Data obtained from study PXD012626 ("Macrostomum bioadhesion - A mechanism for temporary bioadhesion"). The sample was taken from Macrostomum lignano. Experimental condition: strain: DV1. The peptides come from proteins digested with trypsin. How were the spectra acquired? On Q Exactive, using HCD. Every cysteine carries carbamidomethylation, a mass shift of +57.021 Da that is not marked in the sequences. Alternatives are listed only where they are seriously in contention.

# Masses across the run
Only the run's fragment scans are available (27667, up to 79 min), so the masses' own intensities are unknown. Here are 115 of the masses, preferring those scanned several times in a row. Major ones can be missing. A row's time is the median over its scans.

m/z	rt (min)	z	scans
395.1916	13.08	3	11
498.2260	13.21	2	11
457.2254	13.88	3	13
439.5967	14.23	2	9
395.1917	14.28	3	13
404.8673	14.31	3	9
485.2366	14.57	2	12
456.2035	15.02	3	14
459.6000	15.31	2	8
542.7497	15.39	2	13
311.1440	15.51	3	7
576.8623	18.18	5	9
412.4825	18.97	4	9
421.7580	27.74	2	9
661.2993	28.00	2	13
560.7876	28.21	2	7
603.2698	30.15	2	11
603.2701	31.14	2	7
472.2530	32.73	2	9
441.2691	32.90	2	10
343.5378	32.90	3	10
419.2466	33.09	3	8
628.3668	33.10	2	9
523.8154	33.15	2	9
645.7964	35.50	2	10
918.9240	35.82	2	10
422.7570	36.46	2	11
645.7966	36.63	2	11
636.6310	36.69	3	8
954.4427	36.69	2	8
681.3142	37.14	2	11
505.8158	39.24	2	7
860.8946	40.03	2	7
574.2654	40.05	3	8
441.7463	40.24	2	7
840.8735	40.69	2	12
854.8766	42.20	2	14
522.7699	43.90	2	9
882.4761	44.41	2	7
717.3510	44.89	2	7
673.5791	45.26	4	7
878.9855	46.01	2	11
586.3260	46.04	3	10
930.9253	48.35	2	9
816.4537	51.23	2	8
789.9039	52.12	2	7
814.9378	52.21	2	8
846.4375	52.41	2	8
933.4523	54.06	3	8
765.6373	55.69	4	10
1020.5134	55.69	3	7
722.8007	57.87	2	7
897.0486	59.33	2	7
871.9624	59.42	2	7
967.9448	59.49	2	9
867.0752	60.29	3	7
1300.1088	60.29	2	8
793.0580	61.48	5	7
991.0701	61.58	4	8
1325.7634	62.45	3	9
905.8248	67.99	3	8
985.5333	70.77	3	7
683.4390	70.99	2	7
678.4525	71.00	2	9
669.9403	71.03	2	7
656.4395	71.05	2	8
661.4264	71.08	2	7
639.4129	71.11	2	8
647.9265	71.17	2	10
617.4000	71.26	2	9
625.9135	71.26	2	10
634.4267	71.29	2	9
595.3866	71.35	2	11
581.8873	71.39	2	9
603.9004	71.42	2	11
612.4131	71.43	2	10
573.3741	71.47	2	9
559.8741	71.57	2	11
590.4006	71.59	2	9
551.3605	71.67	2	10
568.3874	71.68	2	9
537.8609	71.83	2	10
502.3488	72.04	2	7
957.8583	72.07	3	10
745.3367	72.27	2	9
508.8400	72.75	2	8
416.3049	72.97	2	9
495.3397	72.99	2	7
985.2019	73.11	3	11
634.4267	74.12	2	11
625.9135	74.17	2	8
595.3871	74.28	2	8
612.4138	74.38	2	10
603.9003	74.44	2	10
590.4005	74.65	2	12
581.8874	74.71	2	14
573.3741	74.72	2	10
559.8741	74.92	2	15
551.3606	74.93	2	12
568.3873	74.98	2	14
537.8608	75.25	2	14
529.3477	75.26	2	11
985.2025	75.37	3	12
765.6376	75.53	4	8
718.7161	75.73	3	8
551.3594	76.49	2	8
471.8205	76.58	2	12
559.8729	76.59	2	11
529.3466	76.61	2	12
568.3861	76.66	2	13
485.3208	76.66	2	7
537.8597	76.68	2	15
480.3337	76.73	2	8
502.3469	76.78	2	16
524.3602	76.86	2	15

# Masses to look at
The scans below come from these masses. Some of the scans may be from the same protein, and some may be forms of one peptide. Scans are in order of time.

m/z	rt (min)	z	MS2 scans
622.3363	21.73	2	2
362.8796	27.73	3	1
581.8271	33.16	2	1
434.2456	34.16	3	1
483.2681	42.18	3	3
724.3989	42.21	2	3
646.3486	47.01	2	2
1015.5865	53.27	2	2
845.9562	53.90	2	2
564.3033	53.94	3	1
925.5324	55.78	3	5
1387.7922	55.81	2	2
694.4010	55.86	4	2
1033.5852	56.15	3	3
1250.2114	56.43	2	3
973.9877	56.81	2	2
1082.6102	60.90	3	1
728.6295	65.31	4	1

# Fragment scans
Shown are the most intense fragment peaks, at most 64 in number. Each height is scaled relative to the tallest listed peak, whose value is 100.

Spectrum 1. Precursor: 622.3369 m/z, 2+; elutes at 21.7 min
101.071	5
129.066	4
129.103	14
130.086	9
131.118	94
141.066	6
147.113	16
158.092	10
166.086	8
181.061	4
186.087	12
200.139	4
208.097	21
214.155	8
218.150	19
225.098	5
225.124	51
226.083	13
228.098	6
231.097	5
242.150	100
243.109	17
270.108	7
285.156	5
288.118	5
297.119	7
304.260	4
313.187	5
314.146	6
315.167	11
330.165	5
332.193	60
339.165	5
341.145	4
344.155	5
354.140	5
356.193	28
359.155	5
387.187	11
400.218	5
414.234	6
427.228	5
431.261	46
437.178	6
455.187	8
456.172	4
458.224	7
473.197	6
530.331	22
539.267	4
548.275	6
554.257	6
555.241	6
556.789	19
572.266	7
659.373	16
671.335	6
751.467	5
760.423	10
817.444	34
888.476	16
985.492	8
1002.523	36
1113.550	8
Best match: IQNAGTEVVNAK
Reliability: firm, 99%
Peak annotations: 147.113 y1, 218.150 y2, 332.193 y3, 431.261 y4, 530.331 y5, 659.373 y6, 760.423 y7, 817.444 y8, 888.476 y9, 1002.523 y10, 242.150 b2, 356.193 b3, 427.228 b4, 129.103 y1-H2O, 130.086 y1-NH3, 200.139 y2-H2O, 315.167 y3-NH3, 414.234 y4-NH3, 400.218 y8-H2O++, 985.492 y10-NH3, 1113.550 y11-NH3, 556.789 y11-H2O++, 225.124 b2-NH3, 339.165 b3-NH3, 214.155 a2, 129.066 AG internal, 158.092 NA-CO internal, 186.087 NA internal, 231.097 TE internal, 243.109 QN internal, 270.108 GTE-H2O internal, 285.156 VNA internal, 288.118 GTE internal, 313.187 VVN internal, 314.146 QNA internal, 330.165 TEV internal, 344.155 NAGT internal, 359.155 AGTE internal, 387.187 GTEV internal, 101.071 immonium Q

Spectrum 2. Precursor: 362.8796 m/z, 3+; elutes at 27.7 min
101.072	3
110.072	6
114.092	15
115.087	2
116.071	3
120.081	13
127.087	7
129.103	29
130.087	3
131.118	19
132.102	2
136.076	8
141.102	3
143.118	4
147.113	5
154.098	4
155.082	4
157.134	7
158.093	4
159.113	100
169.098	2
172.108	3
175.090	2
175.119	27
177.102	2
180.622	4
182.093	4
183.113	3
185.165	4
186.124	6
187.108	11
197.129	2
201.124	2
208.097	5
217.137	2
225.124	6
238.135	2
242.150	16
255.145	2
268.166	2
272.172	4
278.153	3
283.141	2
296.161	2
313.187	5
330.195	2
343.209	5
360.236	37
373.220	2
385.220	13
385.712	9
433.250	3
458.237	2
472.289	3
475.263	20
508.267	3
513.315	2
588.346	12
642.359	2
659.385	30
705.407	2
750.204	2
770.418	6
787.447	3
Best match: SVLQAIDGKR
Reliability: firm, 99%
Peak annotations: 175.119 y1, 360.236 y3, 180.622 y3++, 475.263 y4, 238.135 y4++, 588.346 y5, 659.385 y6, 330.195 y6++, 787.447 y7, 187.108 b2, 158.093 y1-NH3, 343.209 y3-NH3, 172.108 y3-NH3++, 458.237 y4-NH3, 642.359 y6-NH3, 770.418 y7-NH3, 385.220 y7-H2O++, 385.712 y7-NH3++, 169.098 b2-H2O, 159.113 a2, 186.124 GK internal, 242.150 LQ internal, 313.187 LQA internal, 101.072 immonium Q

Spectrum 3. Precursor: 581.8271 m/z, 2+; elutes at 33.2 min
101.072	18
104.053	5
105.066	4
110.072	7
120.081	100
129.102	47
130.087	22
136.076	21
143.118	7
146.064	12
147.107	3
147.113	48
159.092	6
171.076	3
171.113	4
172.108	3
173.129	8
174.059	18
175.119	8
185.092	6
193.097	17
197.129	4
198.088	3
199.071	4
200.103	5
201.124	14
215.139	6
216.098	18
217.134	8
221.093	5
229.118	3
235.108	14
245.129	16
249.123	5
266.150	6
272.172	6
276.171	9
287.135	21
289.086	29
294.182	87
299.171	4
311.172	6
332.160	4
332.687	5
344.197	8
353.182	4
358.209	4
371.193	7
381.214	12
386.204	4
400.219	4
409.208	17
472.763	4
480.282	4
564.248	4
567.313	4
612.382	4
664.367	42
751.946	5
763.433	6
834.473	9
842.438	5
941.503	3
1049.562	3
Best match: ISQAVPSVSFK
Reliability: firm, 99%
Peak annotations: 147.113 y1, 294.182 y2, 381.214 y3, 480.282 y4, 567.313 y5, 664.367 y6, 332.687 y6++, 763.433 y7, 834.473 y8, 1049.562 y10, 201.124 b2, 400.219 b4, 129.102 y1-H2O, 130.087 y1-NH3, 276.171 y2-H2O, 472.763 y9-H2O++, 311.172 b3-H2O, 173.129 a2, 143.118 AV-CO internal, 171.113 AV internal, 172.108 QA-CO internal, 185.092 PS internal, 197.129 VP internal, 198.088 SQ-H2O internal, 200.103 QA internal, 216.098 SQ internal, 235.108 SF internal, 287.135 SQA internal, 299.171 QAV internal, 371.193 PSVS internal, 386.204 SQAV internal, 101.072 immonium Q, 120.081 immonium F

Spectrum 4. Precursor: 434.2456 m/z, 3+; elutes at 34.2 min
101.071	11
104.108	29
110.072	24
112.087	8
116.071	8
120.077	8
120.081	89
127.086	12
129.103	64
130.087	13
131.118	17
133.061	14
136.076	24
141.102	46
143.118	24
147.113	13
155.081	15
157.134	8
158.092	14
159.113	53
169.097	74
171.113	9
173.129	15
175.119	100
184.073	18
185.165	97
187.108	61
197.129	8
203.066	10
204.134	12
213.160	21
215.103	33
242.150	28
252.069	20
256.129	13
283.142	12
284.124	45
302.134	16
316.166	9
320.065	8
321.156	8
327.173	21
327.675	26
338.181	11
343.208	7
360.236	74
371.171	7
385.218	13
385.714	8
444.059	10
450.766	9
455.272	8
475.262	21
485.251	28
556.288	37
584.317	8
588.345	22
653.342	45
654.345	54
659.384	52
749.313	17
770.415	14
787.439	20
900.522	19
Relative to scan 2, the neutral mass is about 214.10 Da heavier. The peaks in common include that scan's y1, y3, y4, y5, y6 and y7.
Best match: VDSVLQAIDGKR
Reliability: firm, 99%
Peak annotations: 175.119 y1, 360.236 y3, 475.262 y4, 588.345 y5, 659.384 y6, 787.439 y7, 900.522 y8, 450.766 y8++, 215.103 b2, 302.134 b3, 158.092 y1-NH3, 343.208 y3-NH3, 770.415 y7-NH3, 385.218 y7-H2O++, 385.714 y7-NH3++, 284.124 b3-H2O, 187.108 a2, 101.071 immonium Q, 112.087 immonium R-NH3

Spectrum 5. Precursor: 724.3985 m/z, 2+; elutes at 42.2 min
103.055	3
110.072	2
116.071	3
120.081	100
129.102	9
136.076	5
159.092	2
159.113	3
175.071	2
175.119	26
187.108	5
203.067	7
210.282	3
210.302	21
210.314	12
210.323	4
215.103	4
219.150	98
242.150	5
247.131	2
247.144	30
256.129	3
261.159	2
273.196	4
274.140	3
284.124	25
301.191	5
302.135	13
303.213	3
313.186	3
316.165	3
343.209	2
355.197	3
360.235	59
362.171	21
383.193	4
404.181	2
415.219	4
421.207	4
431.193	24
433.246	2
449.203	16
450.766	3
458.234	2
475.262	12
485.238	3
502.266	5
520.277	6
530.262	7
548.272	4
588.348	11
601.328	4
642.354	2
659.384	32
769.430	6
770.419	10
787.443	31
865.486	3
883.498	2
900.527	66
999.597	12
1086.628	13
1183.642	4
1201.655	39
Against scan 4, this peptide measures about 147.07 Da heavier. The peaks in common include that scan's y1, y3, y4, y5, y6, y7, y8 and y8++. Shifted by that mass: scan 4's b2 to 362.171 (b3 here), b3 to 449.203 (b4 here).
Best match: FVDSVLQAIDGKR
Reliability: firm, 99%
Peak annotations: 175.119 y1, 303.213 y2, 360.235 y3, 475.262 y4, 588.348 y5, 659.384 y6, 787.443 y7, 900.527 y8, 450.766 y8++, 999.597 y9, 1086.628 y10, 1201.655 y11, 601.328 y11++, 247.144 b2, 362.171 b3, 449.203 b4, 548.272 b5, 343.209 y3-NH3, 458.234 y4-NH3, 642.354 y6-NH3, 769.430 y7-H2O, 770.419 y7-NH3, 883.498 y8-NH3, 1183.642 y11-H2O, 431.193 b4-H2O, 530.262 b5-H2O, 219.150 a2, 421.207 a4, 520.277 a5, 159.113 SV-CO internal, 175.071 DS-CO internal, 187.108 SV internal, 203.067 DS internal, 215.103 VD internal, 242.150 LQ internal, 284.124 VDS-H2O internal, 302.135 VDS internal, 313.186 LQA internal, 415.219 DSVL internal, 120.081 immonium F

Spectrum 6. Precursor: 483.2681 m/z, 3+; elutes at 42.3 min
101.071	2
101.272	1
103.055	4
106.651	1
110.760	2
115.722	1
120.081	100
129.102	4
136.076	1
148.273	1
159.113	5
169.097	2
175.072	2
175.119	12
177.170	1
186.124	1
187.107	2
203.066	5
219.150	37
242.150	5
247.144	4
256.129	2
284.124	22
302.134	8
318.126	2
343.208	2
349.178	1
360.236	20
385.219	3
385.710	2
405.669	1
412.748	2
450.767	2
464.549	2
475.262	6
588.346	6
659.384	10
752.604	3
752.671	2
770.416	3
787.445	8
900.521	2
The same neutral mass as scan 5, at another charge and at about the same time. Shared peaks include scan 5's y1, y3, y4, y5, y6, y7, y8 and y8++.
Best match: FVDSVLQAIDGKR
Reliability: firm, 99%
Peak annotations: 175.119 y1, 360.236 y3, 475.262 y4, 588.346 y5, 659.384 y6, 787.445 y7, 900.521 y8, 450.767 y8++, 247.144 b2, 343.208 y3-NH3, 770.416 y7-NH3, 385.219 y7-H2O++, 385.710 y7-NH3++, 219.150 a2, 159.113 SV-CO internal, 169.097 SV-H2O internal, 175.072 DS-CO internal, 186.124 GK internal, 187.107 SV internal, 203.066 DS internal, 242.150 LQ internal, 284.124 VDS-H2O internal, 302.134 VDS internal, 101.071 immonium Q, 120.081 immonium F

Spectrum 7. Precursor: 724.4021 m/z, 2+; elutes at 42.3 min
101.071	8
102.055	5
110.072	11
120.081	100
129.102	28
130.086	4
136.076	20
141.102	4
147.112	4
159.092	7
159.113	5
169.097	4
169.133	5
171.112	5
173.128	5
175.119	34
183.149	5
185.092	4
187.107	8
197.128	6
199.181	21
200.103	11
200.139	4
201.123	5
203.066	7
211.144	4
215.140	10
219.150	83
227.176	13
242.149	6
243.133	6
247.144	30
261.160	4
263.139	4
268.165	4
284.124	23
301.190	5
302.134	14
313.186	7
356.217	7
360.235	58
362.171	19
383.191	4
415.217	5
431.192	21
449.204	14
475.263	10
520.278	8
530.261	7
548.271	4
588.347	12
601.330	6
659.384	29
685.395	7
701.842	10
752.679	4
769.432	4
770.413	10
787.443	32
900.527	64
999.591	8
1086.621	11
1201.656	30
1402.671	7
Same neutral mass as scan 6, at another charge and at about the same time. The peaks in common include scan 6's b2, y1, y3, y4, y5, y6, y7 and y8.
Best match: FVDSVLQAIDGKR
Reliability: firm, 99%
Peak annotations: 175.119 y1, 360.235 y3, 475.263 y4, 588.347 y5, 659.384 y6, 787.443 y7, 900.527 y8, 999.591 y9, 1086.621 y10, 1201.656 y11, 601.330 y11++, 247.144 b2, 362.171 b3, 449.204 b4, 548.271 b5, 769.432 y7-H2O, 770.413 y7-NH3, 431.192 b4-H2O, 530.261 b5-H2O, 219.150 a2, 520.278 a5, 159.113 SV-CO internal, 169.097 SV-H2O internal, 187.107 SV internal, 200.103 QA internal, 203.066 DS internal, 242.149 LQ internal, 284.124 VDS-H2O internal, 302.134 VDS internal, 313.186 LQA internal, 415.217 DSVL internal, 101.071 immonium Q, 120.081 immonium F

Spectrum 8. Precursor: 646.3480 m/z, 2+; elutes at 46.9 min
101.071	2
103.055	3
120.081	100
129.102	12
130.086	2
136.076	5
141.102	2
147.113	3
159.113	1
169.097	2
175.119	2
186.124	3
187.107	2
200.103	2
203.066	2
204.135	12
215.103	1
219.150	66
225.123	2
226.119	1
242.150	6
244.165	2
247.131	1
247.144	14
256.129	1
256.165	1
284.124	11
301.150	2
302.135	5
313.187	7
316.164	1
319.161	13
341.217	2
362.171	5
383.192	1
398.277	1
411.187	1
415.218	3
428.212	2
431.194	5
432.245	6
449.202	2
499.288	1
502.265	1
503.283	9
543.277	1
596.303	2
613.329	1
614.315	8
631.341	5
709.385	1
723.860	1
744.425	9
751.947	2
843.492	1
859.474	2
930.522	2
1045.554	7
Compared with scan 5, the neutral mass is about 156.10 Da lighter. Shared peaks include scan 5's b2, b3 and b4. Moved by the same mass: that scan's y2 to 147.113 (y1 here), y3 to 204.135 (y2 here), y4 to 319.161 (y3 here), y5 to 432.245 (y4 here), y6 to 503.283 (y5 here).
Best match: FVDSVLQAIDGK
Reliability: firm, 99%
Peak annotations: 147.113 y1, 204.135 y2, 319.161 y3, 432.245 y4, 503.283 y5, 631.341 y6, 744.425 y7, 843.492 y8, 930.522 y9, 1045.554 y10, 247.144 b2, 362.171 b3, 449.202 b4, 129.102 y1-H2O, 130.086 y1-NH3, 186.124 y2-H2O, 187.107 y2-NH3, 301.150 y3-H2O, 302.135 y3-NH3, 415.218 y4-NH3, 613.329 y6-H2O, 614.315 y6-NH3, 431.194 b4-H2O, 219.150 a2, 200.103 QA internal, 203.066 DS internal, 215.103 VD internal, 242.150 LQ internal, 313.187 LQA internal, 341.217 VLQ internal, 428.212 QAID internal, 101.071 immonium Q, 120.081 immonium F

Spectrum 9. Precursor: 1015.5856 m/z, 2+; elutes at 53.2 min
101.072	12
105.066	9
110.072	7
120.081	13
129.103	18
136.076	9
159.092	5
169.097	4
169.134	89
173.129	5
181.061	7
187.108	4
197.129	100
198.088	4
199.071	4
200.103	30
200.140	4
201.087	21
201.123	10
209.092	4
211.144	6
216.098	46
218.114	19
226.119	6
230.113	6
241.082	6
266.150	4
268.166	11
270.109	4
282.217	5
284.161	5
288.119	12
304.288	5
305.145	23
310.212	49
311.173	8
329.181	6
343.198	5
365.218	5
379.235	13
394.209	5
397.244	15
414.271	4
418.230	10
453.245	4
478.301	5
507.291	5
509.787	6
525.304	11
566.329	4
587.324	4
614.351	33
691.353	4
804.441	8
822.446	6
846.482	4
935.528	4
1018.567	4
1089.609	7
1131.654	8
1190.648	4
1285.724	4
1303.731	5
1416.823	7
Best match: VSVPVIGGHSGVTIIPVISQA
Reliability: good, 90%
Peak annotations: 218.114 y2, 305.145 y3, 418.230 y4, 614.351 y6, 187.108 b2, 846.482 b9, 1089.609 b12, 1190.648 b13, 1303.731 b14, 1416.823 b15, 200.103 y2-H2O, 201.087 y2-NH3, 288.119 y3-NH3, 169.097 b2-H2O, 268.166 b3-H2O, 365.218 b4-H2O, 1285.724 b14-H2O, 266.150 SVP-H2O internal, 284.161 SVP internal, 310.212 PVI internal, 311.173 ISQ-H2O internal, 329.181 ISQ internal, 397.244 PVIS internal, 525.304 PVISQ internal, 101.072 immonium Q, 110.072 immonium H

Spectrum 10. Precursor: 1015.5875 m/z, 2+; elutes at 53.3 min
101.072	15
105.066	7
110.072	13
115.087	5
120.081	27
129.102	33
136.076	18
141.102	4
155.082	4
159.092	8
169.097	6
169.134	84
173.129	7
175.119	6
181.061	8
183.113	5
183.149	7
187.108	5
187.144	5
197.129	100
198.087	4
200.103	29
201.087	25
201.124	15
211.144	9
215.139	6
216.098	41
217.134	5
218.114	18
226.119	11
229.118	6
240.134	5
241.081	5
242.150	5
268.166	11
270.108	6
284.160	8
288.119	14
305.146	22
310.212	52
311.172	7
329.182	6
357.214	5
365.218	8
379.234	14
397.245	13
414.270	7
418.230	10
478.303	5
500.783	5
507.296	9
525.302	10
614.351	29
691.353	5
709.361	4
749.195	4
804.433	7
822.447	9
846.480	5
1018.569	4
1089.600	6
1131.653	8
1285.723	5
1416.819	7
The same precursor as scan 9 and at about the same time. The peaks in common include that scan's b2, b9, b12, b15, y2, y3, y4 and y6.
Best match: VSVPVIGGHSGVTIIPVISQA
Reliability: good, 90%
Peak annotations: 218.114 y2, 305.146 y3, 418.230 y4, 614.351 y6, 187.108 b2, 846.480 b9, 1089.600 b12, 1416.819 b15, 200.103 y2-H2O, 201.087 y2-NH3, 288.119 y3-NH3, 169.097 b2-H2O, 268.166 b3-H2O, 365.218 b4-H2O, 1285.723 b14-H2O, 284.160 SVP internal, 310.212 PVI internal, 311.172 ISQ-H2O internal, 329.182 ISQ internal, 397.245 PVIS internal, 525.302 PVISQ internal, 101.072 immonium Q, 110.072 immonium H

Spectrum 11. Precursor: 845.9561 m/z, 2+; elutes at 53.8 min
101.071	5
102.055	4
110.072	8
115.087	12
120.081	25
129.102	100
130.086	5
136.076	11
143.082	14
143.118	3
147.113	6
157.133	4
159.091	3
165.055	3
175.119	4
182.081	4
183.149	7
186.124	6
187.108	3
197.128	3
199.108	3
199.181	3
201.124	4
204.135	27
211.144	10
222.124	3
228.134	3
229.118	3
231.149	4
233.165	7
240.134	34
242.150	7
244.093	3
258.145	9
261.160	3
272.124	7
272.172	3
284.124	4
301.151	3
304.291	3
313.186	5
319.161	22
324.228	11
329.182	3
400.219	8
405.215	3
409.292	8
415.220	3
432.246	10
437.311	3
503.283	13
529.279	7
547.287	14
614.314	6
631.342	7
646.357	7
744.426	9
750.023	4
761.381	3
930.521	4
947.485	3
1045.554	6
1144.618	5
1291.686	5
Relative to scan 8, this peptide measures about 399.22 Da heavier. The peaks in common include that scan's y2, y3, y4, y5, y6, y7, y9 and y10. Moved by the same mass: scan 8's b2 to 646.357 (b6 here), b3 to 761.381 (b7 here).
Best match: AAEKFVDSVLQAIDGK
Reliability: firm, 99%
Peak annotations: 147.113 y1, 204.135 y2, 319.161 y3, 432.246 y4, 503.283 y5, 631.342 y6, 744.426 y7, 930.521 y9, 1045.554 y10, 1144.618 y11, 1291.686 y12, 143.082 b2, 272.124 b3, 400.219 b4, 547.287 b5, 646.357 b6, 761.381 b7, 947.485 b9, 129.102 y1-H2O, 130.086 y1-NH3, 186.124 y2-H2O, 187.108 y2-NH3, 301.151 y3-H2O, 415.220 y4-NH3, 614.314 y6-NH3, 529.279 b5-H2O, 115.087 a2, 201.124 ID-CO internal, 229.118 ID internal, 240.134 EK-H2O internal, 242.150 LQ internal, 258.145 EK internal, 313.186 LQA internal, 329.182 AEK internal, 405.215 EKF internal, 101.071 immonium Q, 102.055 immonium E, 120.081 immonium F

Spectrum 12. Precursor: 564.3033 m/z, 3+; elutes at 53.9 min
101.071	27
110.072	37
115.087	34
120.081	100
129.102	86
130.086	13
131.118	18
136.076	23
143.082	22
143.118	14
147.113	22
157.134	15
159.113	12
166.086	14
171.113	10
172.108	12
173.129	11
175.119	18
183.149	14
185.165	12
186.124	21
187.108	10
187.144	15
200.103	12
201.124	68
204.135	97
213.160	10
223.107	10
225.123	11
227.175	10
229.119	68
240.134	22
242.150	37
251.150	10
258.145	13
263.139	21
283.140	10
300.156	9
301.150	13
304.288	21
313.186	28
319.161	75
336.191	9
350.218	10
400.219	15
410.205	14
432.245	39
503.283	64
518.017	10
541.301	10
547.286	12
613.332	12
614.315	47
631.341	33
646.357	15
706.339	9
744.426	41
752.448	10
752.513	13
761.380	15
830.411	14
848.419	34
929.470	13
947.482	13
Same neutral mass as scan 11, at another charge and at about the same time. Shared peaks include scan 11's b9, y1, y2, y3, y4, y5, y6 and y7.
Best match: AAEKFVDSVLQAIDGK
Reliability: firm, 99%
Peak annotations: 147.113 y1, 204.135 y2, 319.161 y3, 432.245 y4, 503.283 y5, 631.341 y6, 744.426 y7, 143.082 b2, 400.219 b4, 547.286 b5, 646.357 b6, 761.380 b7, 848.419 b8, 947.482 b9, 129.102 y1-H2O, 130.086 y1-NH3, 186.124 y2-H2O, 187.108 y2-NH3, 301.150 y3-H2O, 613.332 y6-H2O, 614.315 y6-NH3, 830.411 b8-H2O, 929.470 b9-H2O, 115.087 a2, 172.108 QA-CO internal, 185.165 VL-CO internal, 200.103 QA internal, 201.124 ID-CO internal, 213.160 VL internal, 229.119 ID internal, 240.134 EK-H2O internal, 242.150 LQ internal, 258.145 EK internal, 300.156 AID internal, 313.186 LQA internal, 101.071 immonium Q, 120.081 immonium F

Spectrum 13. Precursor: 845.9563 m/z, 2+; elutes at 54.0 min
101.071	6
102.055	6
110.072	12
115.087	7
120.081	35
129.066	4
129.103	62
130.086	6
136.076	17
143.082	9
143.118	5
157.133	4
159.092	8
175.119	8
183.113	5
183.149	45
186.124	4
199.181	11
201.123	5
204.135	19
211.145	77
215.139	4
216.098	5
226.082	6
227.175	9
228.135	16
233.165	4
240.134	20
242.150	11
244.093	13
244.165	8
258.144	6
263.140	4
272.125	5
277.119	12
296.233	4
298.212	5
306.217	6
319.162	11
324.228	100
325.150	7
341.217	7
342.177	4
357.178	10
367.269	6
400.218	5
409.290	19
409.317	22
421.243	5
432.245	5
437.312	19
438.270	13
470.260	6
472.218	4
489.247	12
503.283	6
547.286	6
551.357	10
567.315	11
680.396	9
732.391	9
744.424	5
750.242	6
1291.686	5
The same precursor as scan 11 and at about the same time. The peaks in common include scan 11's b4, b5, y2, y3, y4, y5, y7 and y12.
Best match: AAEKFVDSVLQAIDGK
Reliability: good, 90%
Peak annotations: 204.135 y2, 319.162 y3, 432.245 y4, 503.283 y5, 744.424 y7, 1291.686 y12, 143.082 b2, 272.125 b3, 400.218 b4, 547.286 b5, 129.103 y1-H2O, 130.086 y1-NH3, 186.124 y2-H2O, 115.087 a2, 101.071 immonium Q, 102.055 immonium E, 120.081 immonium F

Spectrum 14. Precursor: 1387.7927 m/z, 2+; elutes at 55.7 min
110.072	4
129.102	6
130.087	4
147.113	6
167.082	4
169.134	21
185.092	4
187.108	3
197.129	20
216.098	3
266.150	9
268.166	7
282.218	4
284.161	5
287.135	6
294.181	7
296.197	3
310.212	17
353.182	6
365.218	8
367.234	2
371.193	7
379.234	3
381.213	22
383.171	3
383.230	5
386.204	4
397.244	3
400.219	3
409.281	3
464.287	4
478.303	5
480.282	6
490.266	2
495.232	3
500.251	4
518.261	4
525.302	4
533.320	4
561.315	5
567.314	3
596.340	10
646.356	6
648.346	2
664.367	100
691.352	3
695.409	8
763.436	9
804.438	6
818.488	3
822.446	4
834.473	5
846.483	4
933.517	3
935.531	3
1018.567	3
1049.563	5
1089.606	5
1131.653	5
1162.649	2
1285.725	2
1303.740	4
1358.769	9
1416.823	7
Against scan 10, this peptide measures about 744.41 Da heavier. Shared peaks include scan 10's b2, b9, b12 and b15. Shifted by that mass: that scan's y3 to 1049.563 (y10 here), y4 to 1162.649 (y11 here), y6 to 1358.769 (y13 here).
Best match: VSVPVIGGHSGVTIIPVISQAVPSVSFK
Reliability: firm, 99%
Peak annotations: 147.113 y1, 294.181 y2, 381.213 y3, 480.282 y4, 567.314 y5, 664.367 y6, 763.436 y7, 834.473 y8, 1049.563 y10, 1162.649 y11, 1358.769 y13, 187.108 b2, 383.230 b4, 846.483 b9, 933.517 b10, 1089.606 b12, 1303.740 b14, 1416.823 b15, 129.102 y1-H2O, 130.087 y1-NH3, 646.356 y6-H2O, 268.166 b3-H2O, 365.218 b4-H2O, 464.287 b5-H2O, 1285.725 b14-H2O, 818.488 a9, 167.082 PS-H2O internal, 169.134 VP-CO internal, 185.092 PS internal, 197.129 VP internal, 216.098 SQ internal, 266.150 SVP-H2O internal, 284.161 SVP internal, 287.135 SQA internal, 296.197 VPV internal, 310.212 PVI internal, 367.234 PVIG internal, 371.193 PSVS internal, 386.204 SQAV internal, 397.244 PVIS internal, 400.219 ISQA internal, 409.281 VPVI internal, 518.261 PSVSF internal, 525.302 PVISQ internal, 561.315 PVIGGH internal, 596.340 PVISQA internal, 110.072 immonium H

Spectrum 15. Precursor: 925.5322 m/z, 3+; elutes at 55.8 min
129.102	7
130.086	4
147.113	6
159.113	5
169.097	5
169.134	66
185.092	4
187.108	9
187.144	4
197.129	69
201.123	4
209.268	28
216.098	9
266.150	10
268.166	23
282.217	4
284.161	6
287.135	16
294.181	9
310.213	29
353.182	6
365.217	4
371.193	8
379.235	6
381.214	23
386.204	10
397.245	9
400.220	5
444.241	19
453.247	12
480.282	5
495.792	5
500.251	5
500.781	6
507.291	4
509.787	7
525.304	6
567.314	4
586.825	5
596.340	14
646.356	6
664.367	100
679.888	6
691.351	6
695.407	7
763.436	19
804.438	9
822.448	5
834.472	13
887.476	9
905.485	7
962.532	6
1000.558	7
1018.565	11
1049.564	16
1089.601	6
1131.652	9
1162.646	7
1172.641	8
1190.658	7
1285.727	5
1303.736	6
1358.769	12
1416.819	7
Same neutral mass as scan 14, in a different charge state and at about the same time. The peaks in common include that scan's y4, y5, y6, y7, y8, y10, y11 and y13.
Best match: VSVPVIGGHSGVTIIPVISQAVPSVSFK
Reliability: firm, 99%
Peak annotations: 147.113 y1, 294.181 y2, 381.214 y3, 480.282 y4, 567.314 y5, 284.161 y5++, 664.367 y6, 763.436 y7, 834.472 y8, 962.532 y9, 1049.564 y10, 1162.646 y11, 1358.769 y13, 679.888 y13++, 187.108 b2, 1089.601 b12, 1190.658 b13, 1303.736 b14, 1416.819 b15, 129.102 y1-H2O, 130.086 y1-NH3, 646.356 y6-H2O, 169.097 b2-H2O, 268.166 b3-H2O, 365.217 b4-H2O, 1172.641 b13-H2O, 586.825 b13-H2O++, 1285.727 b14-H2O, 159.113 a2, 169.134 VP-CO internal, 185.092 PS internal, 197.129 VP internal, 201.123 VT internal, 216.098 SQ internal, 287.135 SQA internal, 310.213 PVI internal, 371.193 PSVS internal, 386.204 SQAV internal, 397.245 PVIS internal, 400.220 ISQA internal, 525.304 PVISQ internal, 596.340 PVISQA internal

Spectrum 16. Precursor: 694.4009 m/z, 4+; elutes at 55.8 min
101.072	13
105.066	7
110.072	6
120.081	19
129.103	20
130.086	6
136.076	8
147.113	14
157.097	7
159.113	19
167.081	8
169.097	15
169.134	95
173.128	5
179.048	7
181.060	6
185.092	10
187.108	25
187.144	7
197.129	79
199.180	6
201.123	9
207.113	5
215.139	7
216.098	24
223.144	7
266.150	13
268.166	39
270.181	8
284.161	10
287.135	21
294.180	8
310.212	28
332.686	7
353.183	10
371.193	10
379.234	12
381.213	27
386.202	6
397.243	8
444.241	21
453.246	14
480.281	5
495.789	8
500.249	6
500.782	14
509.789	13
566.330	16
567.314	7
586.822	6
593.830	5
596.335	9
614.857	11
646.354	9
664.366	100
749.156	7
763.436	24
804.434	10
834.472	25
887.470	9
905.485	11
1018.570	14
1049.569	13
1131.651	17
The same neutral mass as scan 15, in a different charge state and at about the same time. Recurring here: that scan's y3, y4, y5, y5++, y6, y7, y8 and y10.
Best match: VSVPVIGGHSGVTIIPVISQAVPSVSFK
Reliability: good, 90%
Peak annotations: 147.113 y1, 294.180 y2, 381.213 y3, 480.281 y4, 567.314 y5, 284.161 y5++, 664.366 y6, 332.686 y6++, 763.436 y7, 834.472 y8, 1049.569 y10, 187.108 b2, 129.103 y1-H2O, 130.086 y1-NH3, 646.354 y6-H2O, 169.097 b2-H2O, 268.166 b3-H2O, 586.822 b13-H2O++, 159.113 a2, 270.181 VIG internal, 287.135 SQA internal, 310.212 PVI internal, 371.193 PSVS internal, 386.202 SQAV internal, 397.243 PVIS internal, 101.072 immonium Q, 110.072 immonium H, 120.081 immonium F

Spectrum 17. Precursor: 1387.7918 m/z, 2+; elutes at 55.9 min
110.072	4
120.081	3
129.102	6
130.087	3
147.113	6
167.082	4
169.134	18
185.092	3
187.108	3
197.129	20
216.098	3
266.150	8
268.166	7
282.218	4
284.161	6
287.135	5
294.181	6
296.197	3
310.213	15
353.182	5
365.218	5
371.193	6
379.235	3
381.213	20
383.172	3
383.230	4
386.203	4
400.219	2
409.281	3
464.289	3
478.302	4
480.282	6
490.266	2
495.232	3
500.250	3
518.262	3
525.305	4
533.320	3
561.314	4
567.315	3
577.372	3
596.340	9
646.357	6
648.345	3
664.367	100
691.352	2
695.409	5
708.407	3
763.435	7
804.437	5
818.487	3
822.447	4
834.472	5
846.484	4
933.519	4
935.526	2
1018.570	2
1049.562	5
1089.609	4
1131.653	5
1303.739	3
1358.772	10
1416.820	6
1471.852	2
Same precursor as scan 14 and at about the same time. Shared peaks include scan 14's y3, y4, y5, y6, y7, y8, y10 and y13.
Best match: VSVPVIGGHSGVTIIPVISQAVPSVSFK
Reliability: firm, 98%
Peak annotations: 147.113 y1, 294.181 y2, 381.213 y3, 480.282 y4, 567.315 y5, 664.367 y6, 763.435 y7, 834.472 y8, 1049.562 y10, 1358.772 y13, 1471.852 y14, 187.108 b2, 383.230 b4, 846.484 b9, 933.519 b10, 1089.609 b12, 1303.739 b14, 1416.820 b15, 129.102 y1-H2O, 130.087 y1-NH3, 646.357 y6-H2O, 268.166 b3-H2O, 365.218 b4-H2O, 464.289 b5-H2O, 577.372 b6-H2O, 818.487 a9, 167.082 PS-H2O internal, 169.134 VP-CO internal, 185.092 PS internal, 197.129 VP internal, 216.098 SQ internal, 266.150 SVP-H2O internal, 284.161 SVP internal, 287.135 SQA internal, 296.197 VPV internal, 310.213 PVI internal, 371.193 PSVS internal, 386.203 SQAV internal, 400.219 ISQA internal, 409.281 VPVI internal, 518.262 PSVSF internal, 525.305 PVISQ internal, 561.314 PVIGGH internal, 596.340 PVISQA internal, 110.072 immonium H, 120.081 immonium F

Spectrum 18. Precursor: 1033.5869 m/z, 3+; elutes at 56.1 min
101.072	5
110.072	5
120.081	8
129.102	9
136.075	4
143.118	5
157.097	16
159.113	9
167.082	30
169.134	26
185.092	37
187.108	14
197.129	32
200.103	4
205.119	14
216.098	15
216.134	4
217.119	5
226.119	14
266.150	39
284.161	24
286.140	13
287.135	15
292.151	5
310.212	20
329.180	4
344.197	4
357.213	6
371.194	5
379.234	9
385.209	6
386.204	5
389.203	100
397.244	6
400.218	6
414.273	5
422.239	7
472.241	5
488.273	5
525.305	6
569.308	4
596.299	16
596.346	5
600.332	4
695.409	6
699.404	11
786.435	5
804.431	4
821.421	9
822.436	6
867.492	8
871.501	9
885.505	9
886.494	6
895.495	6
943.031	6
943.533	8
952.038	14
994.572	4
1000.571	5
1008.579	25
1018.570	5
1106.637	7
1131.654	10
Best match: GLDVSKVSVPVIGGHSGVTIIPVISQAVPSVS
Reliability: good, 90%
Peak annotations: 205.119 y2, 292.151 y3, 389.203 y4, 488.273 y5, 286.140 b3, 385.209 b4, 472.241 b5, 600.332 b6, 699.404 b7, 786.435 b8, 885.505 b9, 895.495 b19++, 952.038 b20++, 1008.579 b21++, 1106.637 b23++, 187.108 y2-H2O, 371.194 y4-H2O, 1000.571 y21-H2O++, 867.492 b9-H2O, 886.494 b19-H2O++, 943.031 b20-H2O++, 143.118 a2, 357.213 a4, 266.150 SVP-H2O internal, 284.161 SVP internal, 287.135 SQA internal, 310.212 PVI internal, 329.180 ISQ internal, 386.204 SQAV internal, 397.244 PVIS internal, 400.218 ISQA internal, 414.273 VSKV internal, 525.305 PVISQ internal, 101.072 immonium Q, 110.072 immonium H, 943.533 b20-H2O++ isotope

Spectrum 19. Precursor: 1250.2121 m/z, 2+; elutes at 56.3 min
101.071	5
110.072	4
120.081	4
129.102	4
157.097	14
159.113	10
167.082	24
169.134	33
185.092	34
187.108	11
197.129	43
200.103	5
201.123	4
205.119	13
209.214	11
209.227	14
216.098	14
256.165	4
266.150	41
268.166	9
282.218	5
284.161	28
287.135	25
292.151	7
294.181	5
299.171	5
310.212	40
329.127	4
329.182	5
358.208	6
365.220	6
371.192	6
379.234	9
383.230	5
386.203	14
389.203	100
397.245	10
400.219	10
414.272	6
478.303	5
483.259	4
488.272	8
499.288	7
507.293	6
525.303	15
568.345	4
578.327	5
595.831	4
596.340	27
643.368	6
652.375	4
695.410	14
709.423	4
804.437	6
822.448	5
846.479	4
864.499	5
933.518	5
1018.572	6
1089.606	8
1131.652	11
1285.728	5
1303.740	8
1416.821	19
Relative to scan 17, the neutral mass is about 275.16 Da lighter. Shared peaks include that scan's b2, b4, b9, b10, b12, b14 and b15. Shifted by that mass: scan 17's y4 to 205.119 (y2 here), y5 to 292.151 (y3 here), y6 to 389.203 (y4 here), y7 to 488.272 (y5 here).
Best match: VSVPVIGGHSGVTIIPVISQAVPSVS
Reliability: firm, 99%
Peak annotations: 205.119 y2, 292.151 y3, 389.203 y4, 488.272 y5, 187.108 b2, 383.230 b4, 709.423 b8, 846.479 b9, 933.518 b10, 1089.606 b12, 595.831 b13++, 1303.740 b14, 652.375 b14++, 1416.821 b15, 371.192 y4-H2O, 268.166 b3-H2O, 365.220 b4-H2O, 1285.728 b14-H2O, 643.368 b14-H2O++, 159.113 a2, 266.150 SVP-H2O internal, 284.161 SVP internal, 287.135 SQA internal, 299.171 QAV internal, 310.212 PVI internal, 329.182 ISQ internal, 386.203 SQAV internal, 397.245 PVIS internal, 400.219 ISQA internal, 525.303 PVISQ internal, 596.340 PVISQA internal, 101.071 immonium Q, 110.072 immonium H

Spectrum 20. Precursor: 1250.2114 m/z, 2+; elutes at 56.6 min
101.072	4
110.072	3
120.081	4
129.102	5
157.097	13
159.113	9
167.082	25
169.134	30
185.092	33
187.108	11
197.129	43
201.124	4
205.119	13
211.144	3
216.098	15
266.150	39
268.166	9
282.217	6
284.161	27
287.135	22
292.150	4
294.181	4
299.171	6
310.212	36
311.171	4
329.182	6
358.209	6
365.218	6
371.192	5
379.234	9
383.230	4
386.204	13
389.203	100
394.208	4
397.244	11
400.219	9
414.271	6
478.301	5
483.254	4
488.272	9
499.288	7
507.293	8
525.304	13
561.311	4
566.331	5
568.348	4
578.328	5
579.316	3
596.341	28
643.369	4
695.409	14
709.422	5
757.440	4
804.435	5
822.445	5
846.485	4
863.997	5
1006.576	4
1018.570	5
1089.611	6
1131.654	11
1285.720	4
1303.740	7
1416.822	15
Same precursor as scan 19 and at about the same time. The peaks in common include scan 19's b9, b12, b14, b15, y2, y3, y4 and y5.
Best match: VSVPVIGGHSGVTIIPVISQAVPSVS
Reliability: good, 90%
Peak annotations: 205.119 y2, 292.150 y3, 389.203 y4, 488.272 y5, 187.108 b2, 383.230 b4, 709.422 b8, 846.485 b9, 1089.611 b12, 1303.740 b14, 1416.822 b15, 757.440 b16++, 1006.576 b21++, 371.192 y4-H2O, 268.166 b3-H2O, 365.218 b4-H2O, 1285.720 b14-H2O, 643.369 b14-H2O++, 159.113 a2, 266.150 SVP-H2O internal, 284.161 SVP internal, 287.135 SQA internal, 299.171 QAV internal, 310.212 PVI internal, 311.171 ISQ-H2O internal, 329.182 ISQ internal, 386.204 SQAV internal, 397.244 PVIS internal, 400.219 ISQA internal, 525.304 PVISQ internal, 561.311 PVIGGH internal, 596.341 PVISQA internal, 101.072 immonium Q, 110.072 immonium H

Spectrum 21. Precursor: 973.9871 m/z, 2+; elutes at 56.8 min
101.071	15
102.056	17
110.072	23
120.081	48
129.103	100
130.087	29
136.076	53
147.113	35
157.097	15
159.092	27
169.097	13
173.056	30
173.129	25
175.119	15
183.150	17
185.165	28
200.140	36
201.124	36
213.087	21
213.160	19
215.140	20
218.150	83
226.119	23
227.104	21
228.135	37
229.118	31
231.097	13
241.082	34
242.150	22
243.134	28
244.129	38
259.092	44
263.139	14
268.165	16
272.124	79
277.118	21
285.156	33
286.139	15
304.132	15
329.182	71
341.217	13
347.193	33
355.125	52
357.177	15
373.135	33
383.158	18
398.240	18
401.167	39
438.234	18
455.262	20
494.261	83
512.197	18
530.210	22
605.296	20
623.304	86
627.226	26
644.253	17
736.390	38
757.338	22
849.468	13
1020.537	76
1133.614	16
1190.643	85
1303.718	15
Best match: DGVEENLGLGNLIEFEAK
Reliability: firm, 99%
Peak annotations: 147.113 y1, 218.150 y2, 347.193 y3, 494.261 y4, 623.304 y5, 736.390 y6, 849.468 y7, 1020.537 y9, 1133.614 y10, 1190.643 y11, 1303.718 y12, 173.056 b2, 272.124 b3, 401.167 b4, 530.210 b5, 644.253 b6, 757.338 b7, 129.103 y1-H2O, 130.087 y1-NH3, 200.140 y2-H2O, 201.124 y2-NH3, 329.182 y3-H2O, 605.296 y5-H2O, 383.158 b4-H2O, 512.197 b5-H2O, 627.226 b6-NH3, 244.129 a3, 157.097 GV internal, 215.140 IE-CO internal, 228.135 NL internal, 229.118 VE internal, 231.097 EE-CO internal, 241.082 EE-H2O internal, 243.134 IE internal, 259.092 EE internal, 277.118 EF internal, 285.156 NLG internal, 286.139 GVE internal, 341.217 NLI internal, 355.125 EEN-H2O internal, 357.177 ENL internal, 373.135 EEN internal, 398.240 NLGL internal, 102.056 immonium E, 120.081 immonium F

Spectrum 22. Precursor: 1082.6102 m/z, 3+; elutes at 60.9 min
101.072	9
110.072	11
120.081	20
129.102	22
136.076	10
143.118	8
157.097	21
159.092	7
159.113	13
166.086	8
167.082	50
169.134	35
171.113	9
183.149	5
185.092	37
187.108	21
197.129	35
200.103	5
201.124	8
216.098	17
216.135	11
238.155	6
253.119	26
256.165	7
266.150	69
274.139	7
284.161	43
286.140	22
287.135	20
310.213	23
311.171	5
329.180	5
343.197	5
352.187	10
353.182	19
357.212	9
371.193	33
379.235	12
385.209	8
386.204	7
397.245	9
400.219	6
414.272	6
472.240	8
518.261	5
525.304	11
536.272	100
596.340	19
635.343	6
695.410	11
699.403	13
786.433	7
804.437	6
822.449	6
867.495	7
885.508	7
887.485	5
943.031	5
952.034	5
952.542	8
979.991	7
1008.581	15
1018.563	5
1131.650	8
Against scan 18, the neutral mass is about 147.07 Da heavier. The peaks in common include scan 18's b3, b4, b5, b7, b8, b9, b20++ and b21++. Shifted by that mass: that scan's y2 to 352.187 (y3 here), y4 to 536.272 (y5 here), y5 to 635.343 (y6 here).
Best match: GLDVSKVSVPVIGGHSGVTIIPVISQAVPSVSF
Reliability: good, 90%
Peak annotations: 166.086 y1, 253.119 y2, 352.187 y3, 536.272 y5, 635.343 y6, 171.113 b2, 286.140 b3, 385.209 b4, 472.240 b5, 699.403 b7, 786.433 b8, 885.508 b9, 952.034 b20++, 1008.581 b21++, 518.261 y5-H2O, 867.495 b9-H2O, 943.031 b20-H2O++, 143.118 a2, 357.212 a4, 266.150 SVP-H2O internal, 274.139 SVS internal, 284.161 SVP internal, 287.135 SQA internal, 310.213 PVI internal, 311.171 ISQ-H2O internal, 329.180 ISQ internal, 371.193 PSVS internal, 386.204 SQAV internal, 397.245 PVIS internal, 400.219 ISQA internal, 414.272 VSKV internal, 525.304 PVISQ internal, 596.340 PVISQA internal, 101.072 immonium Q, 110.072 immonium H, 120.081 immonium F, 952.542 b20++ isotope

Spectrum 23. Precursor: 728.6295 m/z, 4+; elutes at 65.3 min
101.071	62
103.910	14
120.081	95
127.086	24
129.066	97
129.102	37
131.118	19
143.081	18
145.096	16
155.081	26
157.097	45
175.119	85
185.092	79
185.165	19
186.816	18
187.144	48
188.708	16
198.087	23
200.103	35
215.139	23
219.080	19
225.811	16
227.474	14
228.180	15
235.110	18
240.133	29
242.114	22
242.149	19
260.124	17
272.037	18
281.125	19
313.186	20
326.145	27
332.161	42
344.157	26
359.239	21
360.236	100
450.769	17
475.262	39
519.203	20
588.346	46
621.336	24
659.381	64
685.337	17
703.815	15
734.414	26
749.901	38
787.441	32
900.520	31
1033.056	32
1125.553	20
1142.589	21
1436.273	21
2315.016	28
Against scan 7, this peptide measures about 1463.70 Da heavier. Recurring here: scan 7's y1, y3, y4, y5, y6, y7 and y8.
Best match: AGAGSATLSMAFAAEKFVDSVLQAIDGKR
Reliability: good, 90%
Peak annotations: 175.119 y1, 360.236 y3, 475.262 y4, 588.346 y5, 659.381 y6, 787.441 y7, 900.520 y8, 450.769 y8++, 1033.056 y19++, 129.066 b2, 200.103 b3, 344.157 b5, 326.145 b5-H2O, 101.071 a2, 143.081 AA internal, 187.144 TL-CO internal, 215.139 TL internal, 219.080 SM internal, 242.114 SAT-H2O internal, 242.149 LQ internal, 260.124 SAT internal, 313.186 LQA internal, 332.161 LSM internal, 120.081 immonium F

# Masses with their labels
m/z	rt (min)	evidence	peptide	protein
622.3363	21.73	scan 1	IQNAGTEVVNAK	Malate dehydrogenase (A0A267H613)
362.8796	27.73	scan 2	SVLQAIDGKR	Malate dehydrogenase (A0A267H613)
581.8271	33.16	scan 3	ISQAVPSVSFK	Malate dehydrogenase (A0A267H613)
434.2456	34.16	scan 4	VDSVLQAIDGKR	Malate dehydrogenase (A0A267H613)
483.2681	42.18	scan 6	FVDSVLQAIDGKR	Malate dehydrogenase (A0A267H613)
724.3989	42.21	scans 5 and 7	FVDSVLQAIDGKR	Malate dehydrogenase (A0A267H613)
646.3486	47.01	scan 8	FVDSVLQAIDGK	Malate dehydrogenase (A0A267H613)
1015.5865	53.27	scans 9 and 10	VSVPVIGGHSGVTIIPVISQA	Malate dehydrogenase (A0A267H613)
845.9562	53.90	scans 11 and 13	AAEKFVDSVLQAIDGK	Malate dehydrogenase (A0A267H613)
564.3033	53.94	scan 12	AAEKFVDSVLQAIDGK	Malate dehydrogenase (A0A267H613)
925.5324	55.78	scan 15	VSVPVIGGHSGVTIIPVISQAVPSVSFK	Malate dehydrogenase (A0A267H613)
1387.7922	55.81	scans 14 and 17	VSVPVIGGHSGVTIIPVISQAVPSVSFK	Malate dehydrogenase (A0A267H613)
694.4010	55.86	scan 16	VSVPVIGGHSGVTIIPVISQAVPSVSFK	Malate dehydrogenase (A0A267H613)
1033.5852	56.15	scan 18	GLDVSKVSVPVIGGHSGVTIIPVISQAVPSVS	Malate dehydrogenase (A0A267H613)
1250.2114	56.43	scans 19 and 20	VSVPVIGGHSGVTIIPVISQAVPSVS	Malate dehydrogenase (A0A267H613)
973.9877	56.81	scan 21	DGVEENLGLGNLIEFEAK	Malate dehydrogenase (A0A267H613)
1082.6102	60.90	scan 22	GLDVSKVSVPVIGGHSGVTIIPVISQAVPSVSF	Malate dehydrogenase (A0A267H613)
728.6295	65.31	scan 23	AGAGSATLSMAFAAEKFVDSVLQAIDGKR	Malate dehydrogenase (A0A267H613)

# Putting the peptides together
- Scans 1, 2, 3, 4, 5, 6, 7, 8, 9, 10, 11, 12, 13, 14, 15, 16, 17, 18, 19, 20, 21, 22 and 23: 14 peptides of Malate dehydrogenase (BOX15_Mlig032304g3, A0A267H613). These scans cover residues 194-227, 238-278 and 305-322 of its 346 residues.